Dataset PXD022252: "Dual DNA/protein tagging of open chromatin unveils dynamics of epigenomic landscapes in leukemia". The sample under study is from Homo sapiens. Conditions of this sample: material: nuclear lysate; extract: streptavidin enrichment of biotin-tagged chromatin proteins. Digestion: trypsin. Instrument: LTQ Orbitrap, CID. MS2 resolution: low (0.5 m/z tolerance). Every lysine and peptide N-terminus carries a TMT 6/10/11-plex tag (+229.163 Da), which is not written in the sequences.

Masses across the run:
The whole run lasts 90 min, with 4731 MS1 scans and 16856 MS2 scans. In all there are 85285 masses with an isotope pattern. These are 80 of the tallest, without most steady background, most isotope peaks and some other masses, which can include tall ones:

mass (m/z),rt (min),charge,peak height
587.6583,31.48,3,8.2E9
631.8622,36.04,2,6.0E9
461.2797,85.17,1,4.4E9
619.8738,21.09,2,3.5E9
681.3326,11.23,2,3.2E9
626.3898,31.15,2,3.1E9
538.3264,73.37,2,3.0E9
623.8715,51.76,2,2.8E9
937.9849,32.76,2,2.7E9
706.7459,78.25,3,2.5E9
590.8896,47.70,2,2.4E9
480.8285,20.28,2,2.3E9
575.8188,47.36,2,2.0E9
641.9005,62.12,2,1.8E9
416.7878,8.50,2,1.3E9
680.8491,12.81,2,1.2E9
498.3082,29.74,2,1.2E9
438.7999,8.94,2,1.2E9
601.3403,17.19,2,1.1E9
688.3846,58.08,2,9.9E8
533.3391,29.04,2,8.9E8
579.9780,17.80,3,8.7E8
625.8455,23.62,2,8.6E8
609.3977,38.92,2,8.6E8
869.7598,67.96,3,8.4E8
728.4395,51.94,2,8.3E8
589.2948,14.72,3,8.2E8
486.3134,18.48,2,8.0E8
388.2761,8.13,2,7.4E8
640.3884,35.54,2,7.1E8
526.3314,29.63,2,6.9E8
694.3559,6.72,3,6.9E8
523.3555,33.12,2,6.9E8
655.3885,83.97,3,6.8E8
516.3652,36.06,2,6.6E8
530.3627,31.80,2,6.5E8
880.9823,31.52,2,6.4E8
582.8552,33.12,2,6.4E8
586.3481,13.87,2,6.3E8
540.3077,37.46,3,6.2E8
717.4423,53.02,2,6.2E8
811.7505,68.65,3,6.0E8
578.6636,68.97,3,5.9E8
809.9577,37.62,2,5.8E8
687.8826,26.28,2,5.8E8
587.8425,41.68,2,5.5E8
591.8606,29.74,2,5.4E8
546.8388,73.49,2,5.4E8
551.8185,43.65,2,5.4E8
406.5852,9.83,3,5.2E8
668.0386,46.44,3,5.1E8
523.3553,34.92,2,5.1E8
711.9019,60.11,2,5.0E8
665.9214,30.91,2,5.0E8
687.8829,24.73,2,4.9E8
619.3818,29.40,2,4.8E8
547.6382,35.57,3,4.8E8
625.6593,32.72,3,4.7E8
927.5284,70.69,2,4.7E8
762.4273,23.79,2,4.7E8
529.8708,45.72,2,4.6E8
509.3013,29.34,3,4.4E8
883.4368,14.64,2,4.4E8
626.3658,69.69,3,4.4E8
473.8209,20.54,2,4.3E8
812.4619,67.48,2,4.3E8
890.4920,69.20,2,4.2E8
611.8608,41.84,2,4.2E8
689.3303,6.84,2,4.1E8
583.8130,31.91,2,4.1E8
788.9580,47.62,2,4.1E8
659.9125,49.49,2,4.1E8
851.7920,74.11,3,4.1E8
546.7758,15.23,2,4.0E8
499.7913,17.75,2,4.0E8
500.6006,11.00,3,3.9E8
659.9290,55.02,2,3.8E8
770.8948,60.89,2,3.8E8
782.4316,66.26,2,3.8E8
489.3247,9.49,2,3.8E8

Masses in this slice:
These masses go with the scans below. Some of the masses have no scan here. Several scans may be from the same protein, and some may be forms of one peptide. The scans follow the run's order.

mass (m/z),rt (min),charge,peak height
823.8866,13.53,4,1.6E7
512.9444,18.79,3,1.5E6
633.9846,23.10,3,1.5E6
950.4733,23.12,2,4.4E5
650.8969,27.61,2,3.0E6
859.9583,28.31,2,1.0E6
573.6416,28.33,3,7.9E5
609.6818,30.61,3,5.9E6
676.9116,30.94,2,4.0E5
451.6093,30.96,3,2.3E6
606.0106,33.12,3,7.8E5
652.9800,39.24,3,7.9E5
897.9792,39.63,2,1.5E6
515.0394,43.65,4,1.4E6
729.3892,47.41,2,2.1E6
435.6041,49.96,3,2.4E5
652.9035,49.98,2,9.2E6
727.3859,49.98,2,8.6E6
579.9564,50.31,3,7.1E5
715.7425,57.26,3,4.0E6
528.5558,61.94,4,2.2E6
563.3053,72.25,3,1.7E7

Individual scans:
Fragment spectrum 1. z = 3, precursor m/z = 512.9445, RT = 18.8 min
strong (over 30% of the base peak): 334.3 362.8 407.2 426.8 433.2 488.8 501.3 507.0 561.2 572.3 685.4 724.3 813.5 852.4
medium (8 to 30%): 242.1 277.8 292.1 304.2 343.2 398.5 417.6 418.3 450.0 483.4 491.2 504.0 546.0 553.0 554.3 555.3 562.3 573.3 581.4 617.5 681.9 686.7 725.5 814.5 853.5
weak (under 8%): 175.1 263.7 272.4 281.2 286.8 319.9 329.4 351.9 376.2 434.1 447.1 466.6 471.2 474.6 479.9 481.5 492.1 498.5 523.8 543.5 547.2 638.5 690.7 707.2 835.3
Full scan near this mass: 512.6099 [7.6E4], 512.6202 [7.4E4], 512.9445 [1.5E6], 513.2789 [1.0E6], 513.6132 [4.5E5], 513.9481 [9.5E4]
Peak labels: [(175.1, "y1"), (304.2, "y2"), (433.2, "y3"), (561.2, "y4"), (281.2, "y4^2+"), (724.3, "y5"), (362.8, "y5^2+"), (852.4, "y6"), (426.8, "y6^2+"), (483.4, "y7^2+"), (471.2, "b2"), (572.3, "b3"), (685.4, "b4"), (343.2, "b4^2+"), (813.5, "b5"), (407.2, "b5^2+"), (488.8, "b6^2+"), (553.0, "b7^2+"), (617.5, "b8^2+"), (681.9, "b9^2+"), (835.3, "y6-17"), (417.6, "y6-18^2+"), (581.4, "y9-18^2+"), (554.3, "b3-18"), (398.5, "b5-18^2+"), (479.9, "b6-18^2+"), (507.0, "prec-18^3+"), (434.1, "y3 M+1"), (562.3, "y4 M+1"), (573.3, "b3 M+1"), (725.5, "y5 M+1"), (814.5, "b5 M+1"), (853.5, "y6 M+1")]
Proposed sequence: QLTIQYQEER 99%

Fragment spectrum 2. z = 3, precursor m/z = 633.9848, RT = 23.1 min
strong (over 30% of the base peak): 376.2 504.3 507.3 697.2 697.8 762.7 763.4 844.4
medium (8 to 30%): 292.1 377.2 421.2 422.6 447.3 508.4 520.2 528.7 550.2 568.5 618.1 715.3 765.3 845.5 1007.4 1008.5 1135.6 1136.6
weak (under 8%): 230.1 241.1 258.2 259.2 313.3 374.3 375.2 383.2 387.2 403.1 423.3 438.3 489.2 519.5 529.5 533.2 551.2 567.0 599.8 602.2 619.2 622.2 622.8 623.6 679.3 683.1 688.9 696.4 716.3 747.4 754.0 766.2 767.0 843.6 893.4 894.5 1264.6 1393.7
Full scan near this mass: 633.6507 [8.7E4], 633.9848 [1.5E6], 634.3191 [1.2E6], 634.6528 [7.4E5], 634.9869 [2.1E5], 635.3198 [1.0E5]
Peak labels: [(376.2, "y1"), (507.3, "y2"), (765.3, "y4"), (383.2, "y4^2+"), (893.4, "y5"), (447.3, "y5^2+"), (528.7, "y6^2+"), (602.2, "b3"), (715.3, "b4"), (844.4, "b5"), (422.6, "b5^2+"), (1007.4, "b6"), (504.3, "b6^2+"), (1135.6, "b7"), (568.5, "b7^2+"), (1264.6, "b8"), (1393.7, "b9"), (697.8, "b9^2+"), (762.7, "b10^2+"), (489.2, "y2-18"), (747.4, "y4-18"), (438.3, "y5-18^2+"), (754.0, "b10-18^2+"), (520.2, "y6-17^2+ or y6-18^2+"), (377.2, "y1 M+1"), (508.4, "y2 M+1"), (716.3, "b4 M+1"), (766.2, "y4 M+1"), (845.5, "b5 M+1"), (894.5, "y5 M+1"), (1008.5, "b6 M+1"), (1136.6, "b7 M+1")]
Proposed sequence: EDQLEYQEEMK 99%

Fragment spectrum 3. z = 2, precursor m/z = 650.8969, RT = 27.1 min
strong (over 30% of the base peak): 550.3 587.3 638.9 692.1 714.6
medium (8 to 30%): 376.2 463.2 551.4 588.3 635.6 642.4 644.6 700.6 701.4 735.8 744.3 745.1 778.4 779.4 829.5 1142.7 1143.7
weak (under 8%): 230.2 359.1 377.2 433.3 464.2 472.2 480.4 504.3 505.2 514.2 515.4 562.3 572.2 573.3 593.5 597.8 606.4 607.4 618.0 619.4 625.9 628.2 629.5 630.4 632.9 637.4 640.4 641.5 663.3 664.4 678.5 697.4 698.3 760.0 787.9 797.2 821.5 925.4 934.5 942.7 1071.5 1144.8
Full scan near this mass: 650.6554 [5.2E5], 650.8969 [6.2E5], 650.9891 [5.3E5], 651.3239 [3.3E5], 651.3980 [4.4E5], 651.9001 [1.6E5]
Peak labels: [(376.2, "y1"), (504.3, "y2"), (714.6, "y4"), (829.5, "y5"), (942.7, "y6"), (472.2, "b2"), (587.3, "b3"), (697.4, "y4-17"), (377.2, "y1 M+1"), (588.3, "b3 M+1")]
Proposed sequence: ELDPIQK 45%; or ELDLPQK 10%

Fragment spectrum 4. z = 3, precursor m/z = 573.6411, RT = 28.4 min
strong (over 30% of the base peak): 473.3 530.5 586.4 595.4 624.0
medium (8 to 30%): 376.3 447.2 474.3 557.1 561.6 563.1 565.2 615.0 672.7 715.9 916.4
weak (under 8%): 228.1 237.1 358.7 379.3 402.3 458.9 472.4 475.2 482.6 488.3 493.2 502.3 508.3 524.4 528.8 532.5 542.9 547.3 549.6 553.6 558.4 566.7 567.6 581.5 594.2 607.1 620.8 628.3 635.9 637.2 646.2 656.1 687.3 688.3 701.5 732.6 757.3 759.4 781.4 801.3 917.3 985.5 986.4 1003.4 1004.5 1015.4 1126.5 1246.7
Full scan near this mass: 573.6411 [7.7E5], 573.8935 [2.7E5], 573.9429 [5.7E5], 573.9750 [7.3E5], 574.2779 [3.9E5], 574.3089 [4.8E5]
Peak labels: [(376.3, "y1"), (473.3, "y2"), (530.5, "y3"), (402.3, "y5^2+"), (801.3, "b5"), (916.4, "b6"), (458.9, "b6^2+"), (1003.4, "b7"), (502.3, "b7^2+"), (595.4, "b8^2+"), (1246.7, "b9"), (624.0, "b9^2+"), (672.7, "b10^2+"), (985.5, "b7-18"), (586.4, "b8-18^2+"), (615.0, "b9-18^2+"), (474.3, "y2 M+1"), (917.3, "b6 M+1"), (986.4, "b7-18 M+1"), (1004.5, "b7 M+1")]
Proposed sequence: EQNSLDSWGPK 99%

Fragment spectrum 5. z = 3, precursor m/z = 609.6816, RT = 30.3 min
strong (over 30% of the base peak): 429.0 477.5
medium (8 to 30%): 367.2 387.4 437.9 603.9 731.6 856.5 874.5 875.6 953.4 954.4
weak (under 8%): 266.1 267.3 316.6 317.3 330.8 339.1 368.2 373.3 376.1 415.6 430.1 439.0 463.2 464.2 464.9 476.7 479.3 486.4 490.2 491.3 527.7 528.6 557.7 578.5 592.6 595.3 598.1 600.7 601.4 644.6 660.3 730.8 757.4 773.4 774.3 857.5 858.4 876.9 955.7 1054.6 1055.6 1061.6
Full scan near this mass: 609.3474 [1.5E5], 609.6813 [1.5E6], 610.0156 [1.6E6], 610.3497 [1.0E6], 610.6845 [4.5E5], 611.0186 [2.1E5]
Peak labels: [(429.0, "y7^2+"), (953.4, "y8"), (477.5, "y8^2+"), (1054.6, "y9"), (527.7, "y9^2+"), (730.8, "y13^2+"), (367.2, "b1"), (464.2, "b2"), (330.8, "b4^2+"), (773.4, "b5"), (874.5, "b6"), (437.9, "b6^2+"), (387.4, "y3 or b5^2+"), (856.5, "y7 or b6-18"), (603.9, "prec-18^3+"), (368.2, "b1 M+1"), (875.6, "b6 M+1"), (954.4, "y8 M+1"), (1055.6, "y9 M+1")]
Proposed sequence: HPPVLTPPDQEVIR 99%

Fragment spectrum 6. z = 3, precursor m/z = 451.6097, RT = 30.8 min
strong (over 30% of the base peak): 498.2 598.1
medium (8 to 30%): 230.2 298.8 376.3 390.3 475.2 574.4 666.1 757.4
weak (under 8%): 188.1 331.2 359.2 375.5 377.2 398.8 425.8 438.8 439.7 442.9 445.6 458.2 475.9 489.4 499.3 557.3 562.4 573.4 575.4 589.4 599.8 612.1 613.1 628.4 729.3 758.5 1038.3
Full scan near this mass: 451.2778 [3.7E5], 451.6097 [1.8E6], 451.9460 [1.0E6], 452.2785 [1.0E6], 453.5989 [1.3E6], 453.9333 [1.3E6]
Peak labels: [(376.3, "y1"), (475.2, "y2"), (574.4, "y3"), (398.8, "y5^2+"), (498.2, "y7^2+"), (557.3, "b3"), (628.4, "b4"), (377.2, "y1 M+1"), (575.4, "y3 M+1")]
Proposed sequence: EVVAEVVK, carrying a sodium ion in place of a proton (+21.982 Da) at an undetermined site 90%

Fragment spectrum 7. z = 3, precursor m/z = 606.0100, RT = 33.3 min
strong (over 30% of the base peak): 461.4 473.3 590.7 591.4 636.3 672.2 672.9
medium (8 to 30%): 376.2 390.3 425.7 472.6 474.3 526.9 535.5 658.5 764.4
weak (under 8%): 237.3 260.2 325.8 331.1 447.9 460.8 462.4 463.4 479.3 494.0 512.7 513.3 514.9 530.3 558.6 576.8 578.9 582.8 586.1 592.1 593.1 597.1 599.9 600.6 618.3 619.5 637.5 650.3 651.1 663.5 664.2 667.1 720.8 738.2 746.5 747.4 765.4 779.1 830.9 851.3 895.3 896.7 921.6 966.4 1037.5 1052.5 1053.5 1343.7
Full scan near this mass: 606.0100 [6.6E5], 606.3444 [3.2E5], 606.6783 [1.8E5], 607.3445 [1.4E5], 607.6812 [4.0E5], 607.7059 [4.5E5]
Peak labels: [(376.2, "y1"), (473.3, "y2"), (636.3, "y3"), (764.4, "y4"), (895.3, "y5"), (966.4, "y6"), (1037.5, "y7"), (513.3, "b3"), (650.3, "b4"), (325.8, "b4^2+"), (390.3, "b5^2+"), (425.7, "b6^2+"), (921.6, "b7"), (461.4, "b7^2+"), (1052.5, "b8"), (526.9, "b8^2+"), (590.7, "b9^2+"), (1343.7, "b10"), (672.2, "b10^2+"), (720.8, "b11^2+"), (618.3, "y3-18"), (747.4, "y4-17"), (663.5, "b10-18^2+"), (599.9, "prec-18^3+"), (474.3, "y2 M+1"), (637.5, "y3 M+1"), (651.1, "b4 M+1")]
Proposed sequence: GILHEAAMQYPK 99%

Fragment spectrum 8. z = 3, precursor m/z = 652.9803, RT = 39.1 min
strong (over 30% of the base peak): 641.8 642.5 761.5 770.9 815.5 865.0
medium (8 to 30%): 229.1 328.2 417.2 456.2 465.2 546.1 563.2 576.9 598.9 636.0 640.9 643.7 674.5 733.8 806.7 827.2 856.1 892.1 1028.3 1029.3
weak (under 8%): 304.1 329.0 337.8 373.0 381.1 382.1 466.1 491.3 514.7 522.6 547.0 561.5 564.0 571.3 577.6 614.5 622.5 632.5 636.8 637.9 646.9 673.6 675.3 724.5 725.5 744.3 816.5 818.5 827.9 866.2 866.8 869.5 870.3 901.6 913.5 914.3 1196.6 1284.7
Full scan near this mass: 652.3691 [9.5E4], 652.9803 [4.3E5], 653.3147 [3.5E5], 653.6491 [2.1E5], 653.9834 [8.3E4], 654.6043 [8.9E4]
Peak labels: none made
Proposed sequence: none found

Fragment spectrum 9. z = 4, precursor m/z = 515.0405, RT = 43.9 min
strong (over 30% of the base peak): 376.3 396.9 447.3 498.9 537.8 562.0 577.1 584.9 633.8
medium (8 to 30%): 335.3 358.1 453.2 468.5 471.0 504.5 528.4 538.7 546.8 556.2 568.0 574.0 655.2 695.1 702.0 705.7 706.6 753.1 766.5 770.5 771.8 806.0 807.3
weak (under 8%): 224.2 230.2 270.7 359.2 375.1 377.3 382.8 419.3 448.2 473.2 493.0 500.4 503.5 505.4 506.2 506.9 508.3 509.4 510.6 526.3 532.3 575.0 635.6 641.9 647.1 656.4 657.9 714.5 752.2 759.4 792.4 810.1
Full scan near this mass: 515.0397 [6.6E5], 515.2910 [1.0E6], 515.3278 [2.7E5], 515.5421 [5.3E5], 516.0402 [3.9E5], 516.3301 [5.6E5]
Peak labels: [(376.3, "y1"), (447.3, "y2"), (335.3, "y4^2+"), (577.1, "y8^2+"), (633.8, "y9^2+"), (702.0, "y10^2+"), (468.5, "y10^3+"), (766.5, "y11^2+"), (358.1, "b1"), (526.3, "b3"), (655.2, "b4"), (792.4, "b5"), (396.9, "b5^2+"), (453.2, "b6^2+"), (574.0, "b8^2+"), (695.1, "b10^2+"), (770.5, "b11^2+"), (806.0, "b12^2+"), (377.3, "y1 M+1"), (448.2, "y2 M+1"), (656.4, "b4 M+1")]
Proposed sequence: QPAEHLQLLEEAAK plus a sodium ion in place of a proton (+21.982 Da), site not determined 90%

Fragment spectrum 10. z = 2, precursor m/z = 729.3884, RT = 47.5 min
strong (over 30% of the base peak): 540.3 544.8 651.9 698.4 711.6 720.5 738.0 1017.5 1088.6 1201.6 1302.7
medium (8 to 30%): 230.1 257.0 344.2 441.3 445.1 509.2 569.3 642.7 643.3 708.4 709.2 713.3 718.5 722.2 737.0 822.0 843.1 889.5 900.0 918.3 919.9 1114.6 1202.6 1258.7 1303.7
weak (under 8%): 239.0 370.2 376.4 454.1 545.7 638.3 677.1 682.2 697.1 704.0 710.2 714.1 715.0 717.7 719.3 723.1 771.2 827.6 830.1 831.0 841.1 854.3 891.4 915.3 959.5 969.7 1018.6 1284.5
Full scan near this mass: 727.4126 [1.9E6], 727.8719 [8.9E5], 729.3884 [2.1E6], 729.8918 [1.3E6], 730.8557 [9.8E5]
Peak labels: [(257.0, "y2"), (370.2, "y3"), (569.3, "y5"), (918.3, "y7"), (1017.5, "y8"), (509.2, "y8^2+"), (1114.6, "y9"), (344.2, "b1"), (540.3, "b3"), (889.5, "b5"), (1088.6, "b7"), (1201.6, "b8"), (1302.7, "b9"), (239.0, "y2-18"), (708.4, "b4-18"), (698.4, "a4"), (441.3, "b2 or y4"), (720.5, "prec-18^2+"), (709.2, "b4-18 M+1"), (1018.6, "y8 M+1"), (1202.6, "b8 M+1"), (1303.7, "b9 M+1")]
Proposed sequence: NPVWYQALTH 99%

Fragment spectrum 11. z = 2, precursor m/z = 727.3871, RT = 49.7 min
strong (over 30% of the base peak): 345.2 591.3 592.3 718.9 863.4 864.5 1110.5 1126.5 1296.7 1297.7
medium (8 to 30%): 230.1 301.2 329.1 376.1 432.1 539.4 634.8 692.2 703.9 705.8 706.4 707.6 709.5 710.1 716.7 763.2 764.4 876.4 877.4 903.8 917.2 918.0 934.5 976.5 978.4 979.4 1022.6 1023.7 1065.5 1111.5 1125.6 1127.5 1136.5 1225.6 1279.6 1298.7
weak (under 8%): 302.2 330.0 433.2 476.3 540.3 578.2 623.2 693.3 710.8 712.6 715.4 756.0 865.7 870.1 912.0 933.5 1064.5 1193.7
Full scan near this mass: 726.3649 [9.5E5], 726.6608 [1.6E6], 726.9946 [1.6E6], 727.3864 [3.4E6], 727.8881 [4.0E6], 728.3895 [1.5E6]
Peak labels: [(578.2, "y6"), (863.4, "y9"), (432.1, "y9^2+"), (978.4, "y10"), (1125.6, "y11"), (329.1, "b1"), (476.3, "b2"), (591.3, "b3"), (692.2, "b4"), (763.2, "b5"), (876.4, "b6"), (933.5, "b7"), (1064.5, "b8"), (1279.6, "b11"), (301.2, "a1")]
Proposed sequence: VFDTALGMAGSR 99%

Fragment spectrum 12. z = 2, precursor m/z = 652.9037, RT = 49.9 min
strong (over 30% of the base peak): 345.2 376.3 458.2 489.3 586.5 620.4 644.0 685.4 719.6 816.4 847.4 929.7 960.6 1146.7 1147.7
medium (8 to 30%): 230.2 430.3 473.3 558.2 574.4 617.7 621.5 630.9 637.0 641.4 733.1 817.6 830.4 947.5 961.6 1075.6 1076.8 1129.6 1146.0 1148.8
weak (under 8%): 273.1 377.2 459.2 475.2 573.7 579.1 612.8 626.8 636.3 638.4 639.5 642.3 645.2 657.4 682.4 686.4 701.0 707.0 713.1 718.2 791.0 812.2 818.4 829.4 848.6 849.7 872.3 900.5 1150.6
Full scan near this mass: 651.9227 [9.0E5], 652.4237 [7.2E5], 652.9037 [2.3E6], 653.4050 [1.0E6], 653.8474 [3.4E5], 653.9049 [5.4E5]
Peak labels: [(376.3, "y1"), (489.3, "y2"), (620.4, "y3"), (719.6, "y4"), (847.4, "y5"), (960.6, "y6"), (345.2, "b1"), (458.2, "b2"), (586.5, "b3"), (685.4, "b4"), (816.4, "b5"), (430.3, "a2"), (558.2, "a3"), (657.4, "a4"), (644.0, "prec-18^2+"), (377.2, "y1 M+1"), (459.2, "b2 M+1"), (621.5, "y3 M+1"), (686.4, "b4 M+1"), (848.6, "y5 M+1"), (961.6, "y6 M+1")]
Proposed sequence: DIQVMLK 95%

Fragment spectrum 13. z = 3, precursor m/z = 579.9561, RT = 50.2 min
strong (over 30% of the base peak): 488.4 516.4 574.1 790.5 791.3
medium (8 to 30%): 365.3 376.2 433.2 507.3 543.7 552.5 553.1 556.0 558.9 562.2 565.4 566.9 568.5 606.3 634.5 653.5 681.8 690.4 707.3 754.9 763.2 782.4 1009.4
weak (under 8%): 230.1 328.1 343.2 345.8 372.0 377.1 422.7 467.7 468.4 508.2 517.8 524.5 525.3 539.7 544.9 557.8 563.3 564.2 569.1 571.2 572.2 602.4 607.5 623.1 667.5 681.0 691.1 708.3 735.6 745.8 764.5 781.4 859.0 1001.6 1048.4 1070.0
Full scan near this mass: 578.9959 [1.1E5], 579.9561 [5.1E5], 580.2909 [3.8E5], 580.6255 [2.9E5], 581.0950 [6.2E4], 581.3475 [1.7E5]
Peak labels: [(376.2, "y1"), (606.3, "y3"), (707.3, "y4"), (422.7, "y5^2+"), (488.4, "y6^2+"), (553.1, "y7^2+"), (763.2, "b4"), (516.4, "b6^2+"), (566.9, "b7^2+"), (690.4, "y4-17"), (543.7, "y7-18^2+"), (507.3, "y2 or b6-18^2+"), (574.1, "prec-18^3+"), (607.5, "y3 M+1"), (708.3, "y4 M+1")]
Proposed sequence: FQEEMDTVMK with a sodium ion in place of a proton (+21.982 Da) (unlocalised) 90%

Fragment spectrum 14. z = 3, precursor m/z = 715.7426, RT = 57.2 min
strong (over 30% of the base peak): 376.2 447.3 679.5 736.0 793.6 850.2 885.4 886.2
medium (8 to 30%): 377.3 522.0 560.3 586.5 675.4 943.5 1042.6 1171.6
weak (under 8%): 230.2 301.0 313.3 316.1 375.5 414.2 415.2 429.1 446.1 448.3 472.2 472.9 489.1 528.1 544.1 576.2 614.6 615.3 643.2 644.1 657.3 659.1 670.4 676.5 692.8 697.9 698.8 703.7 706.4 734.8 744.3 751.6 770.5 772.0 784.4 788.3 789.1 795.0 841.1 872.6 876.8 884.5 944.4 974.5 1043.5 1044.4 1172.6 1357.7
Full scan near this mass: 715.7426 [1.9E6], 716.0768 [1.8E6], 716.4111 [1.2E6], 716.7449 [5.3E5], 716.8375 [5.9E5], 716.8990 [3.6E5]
Peak labels: [(376.2, "y1"), (447.3, "y2"), (560.3, "y3"), (675.4, "y4"), (788.3, "y5"), (974.5, "y7"), (414.2, "b2"), (643.2, "b4"), (744.3, "b5"), (872.6, "b6"), (943.5, "b7"), (1042.6, "b8"), (522.0, "b8^2+"), (1171.6, "b9"), (586.5, "b9^2+"), (1357.7, "b11"), (679.5, "b11^2+"), (736.0, "b12^2+"), (793.6, "b13^2+"), (850.2, "b14^2+"), (885.4, "b15^2+"), (657.3, "y4-18"), (770.5, "y5-18"), (670.4, "b11-18^2+"), (784.4, "b13-18^2+"), (377.3, "y1 M+1"), (448.3, "y2 M+1"), (676.5, "y4 M+1"), (944.4, "b7 M+1"), (1043.5, "b8 M+1"), (1172.6, "b9 M+1")]
Proposed sequence: ALTQTQAVEGEIDLAK 99%

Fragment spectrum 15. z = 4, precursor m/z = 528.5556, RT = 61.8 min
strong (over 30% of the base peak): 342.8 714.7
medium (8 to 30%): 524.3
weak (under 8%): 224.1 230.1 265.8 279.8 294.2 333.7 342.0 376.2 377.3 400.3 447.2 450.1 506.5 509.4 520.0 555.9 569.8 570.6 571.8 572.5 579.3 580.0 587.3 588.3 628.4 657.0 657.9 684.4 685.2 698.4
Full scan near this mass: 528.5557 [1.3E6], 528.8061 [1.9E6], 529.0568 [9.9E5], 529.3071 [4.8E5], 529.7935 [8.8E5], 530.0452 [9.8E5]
Peak labels: [(376.2, "y1"), (447.2, "y2"), (265.8, "y3^2+"), (587.3, "y4"), (294.2, "y4^2+"), (684.4, "y5"), (342.8, "y5^2+"), (506.5, "b7^2+"), (571.8, "b8^2+"), (628.4, "b9^2+"), (657.0, "b10^2+"), (714.7, "b11^2+"), (524.3, "prec-18^4+"), (377.3, "y1 M+1"), (588.3, "y4 M+1"), (685.2, "y5 M+1")]
Proposed sequence: RGDINLLMLGDPGT[-18.0106]AK 90%

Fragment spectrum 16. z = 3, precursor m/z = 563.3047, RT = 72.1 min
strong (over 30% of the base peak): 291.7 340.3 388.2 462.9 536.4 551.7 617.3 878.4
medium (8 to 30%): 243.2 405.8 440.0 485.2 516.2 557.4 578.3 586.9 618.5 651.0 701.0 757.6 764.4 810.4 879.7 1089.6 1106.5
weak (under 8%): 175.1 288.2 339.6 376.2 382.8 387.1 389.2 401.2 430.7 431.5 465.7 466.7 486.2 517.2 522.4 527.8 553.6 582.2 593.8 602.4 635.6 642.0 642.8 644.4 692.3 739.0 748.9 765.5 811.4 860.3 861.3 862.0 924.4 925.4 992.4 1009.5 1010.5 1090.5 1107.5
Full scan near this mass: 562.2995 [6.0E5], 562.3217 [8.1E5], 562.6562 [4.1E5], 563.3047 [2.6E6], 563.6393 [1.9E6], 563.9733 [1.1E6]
Peak labels: [(175.1, "y1"), (288.2, "y2"), (401.2, "y3"), (516.2, "y4"), (617.3, "y5"), (764.4, "y6"), (382.8, "y6^2+"), (878.4, "y7"), (440.0, "y7^2+"), (1009.5, "y8"), (1106.5, "y9"), (602.4, "y10^2+"), (651.0, "y11^2+"), (388.2, "b2"), (485.2, "b3"), (243.2, "b3^2+"), (582.2, "b4"), (291.7, "b4^2+"), (340.3, "b5^2+"), (810.4, "b6"), (405.8, "b6^2+"), (924.4, "b7"), (462.9, "b7^2+"), (536.4, "b8^2+"), (586.9, "b9^2+"), (644.4, "b10^2+"), (701.0, "b11^2+"), (757.6, "b12^2+"), (992.4, "y8-17"), (1089.6, "y9-17"), (578.3, "b9-18^2+ or b9-17^2+"), (557.4, "prec-18^3+"), (389.2, "b2 M+1"), (486.2, "b3 M+1"), (517.2, "y4 M+1"), (618.5, "y5 M+1"), (765.5, "y6 M+1"), (811.4, "b6 M+1"), (925.4, "b7 M+1"), (1010.5, "y8 M+1"), (1090.5, "y9-17 M+1"), (1107.5, "y9 M+1")]
Proposed sequence: SAPPPMNFTDLLR 99%

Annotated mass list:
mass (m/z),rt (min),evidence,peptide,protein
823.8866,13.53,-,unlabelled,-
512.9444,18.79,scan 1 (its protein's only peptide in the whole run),QLTIQYQEER,PTPN7 (rests on one peptide)
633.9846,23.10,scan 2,EDQLEYQEEMK,DOCK9
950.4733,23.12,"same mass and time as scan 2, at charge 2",EDQLEYQEEMK,DOCK9
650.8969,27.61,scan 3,ELDPIQK (only a guess),-
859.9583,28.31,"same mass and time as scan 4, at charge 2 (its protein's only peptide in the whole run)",EQNSLDSWGPK,ITGA2B (rests on one peptide)
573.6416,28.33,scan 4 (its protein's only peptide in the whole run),EQNSLDSWGPK,ITGA2B (rests on one peptide)
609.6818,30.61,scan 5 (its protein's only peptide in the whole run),HPPVLTPPDQEVIR,PRKCB (rests on one peptide)
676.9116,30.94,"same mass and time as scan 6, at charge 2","EVVAEVVK plus a sodium ion in place of a proton (+21.982 Da), site not determined",DKC1
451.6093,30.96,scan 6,EVVAEVVK with a sodium ion in place of a proton (+21.982 Da) (unlocalised),DKC1
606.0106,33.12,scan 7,GILHEAAMQYPK,DOCK9
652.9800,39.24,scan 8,unlabelled,-
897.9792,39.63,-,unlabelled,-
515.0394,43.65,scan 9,QPAEHLQLLEEAAK with a sodium ion in place of a proton (+21.982 Da); the site is not settled,MCM5
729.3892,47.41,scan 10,NPVWYQALTH,IPO7
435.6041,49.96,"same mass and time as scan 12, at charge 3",DIQVMLK,MCM5 (or a close relative)
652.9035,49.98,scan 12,DIQVMLK,MCM5 (or a close relative)
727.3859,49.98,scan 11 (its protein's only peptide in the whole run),VFDTALGMAGSR,NRDE2 (rests on one peptide)
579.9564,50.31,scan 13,"FQEEMDTVMK and a sodium ion in place of a proton (+21.982 Da), position not fixed by the fragments",GNL2
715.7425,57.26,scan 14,ALTQTQAVEGEIDLAK,MCM5
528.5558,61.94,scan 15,RGDINLLMLGDPGT[-18.0106]AK,MCM5
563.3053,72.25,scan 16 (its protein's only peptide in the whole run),SAPPPMNFTDLLR,SPTY2D1 (rests on one peptide)

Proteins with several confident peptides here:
- Scans 2 and 7: 2 peptides of Dedicator of cytokinesis protein 9 (DOCK9, Q9BZ29). These scans cover residues 449-460 and 2040-2050 of its 2069 residues.
- Scans 9, 12, 14 and 15: 4 peptides of DNA replication licensing factor MCM5 (MCM5, P33992). These scans cover residues 91-104, 123-129, 372-387 and 543-558 of its 734 residues. 1 of the peptides could also come from a close relative.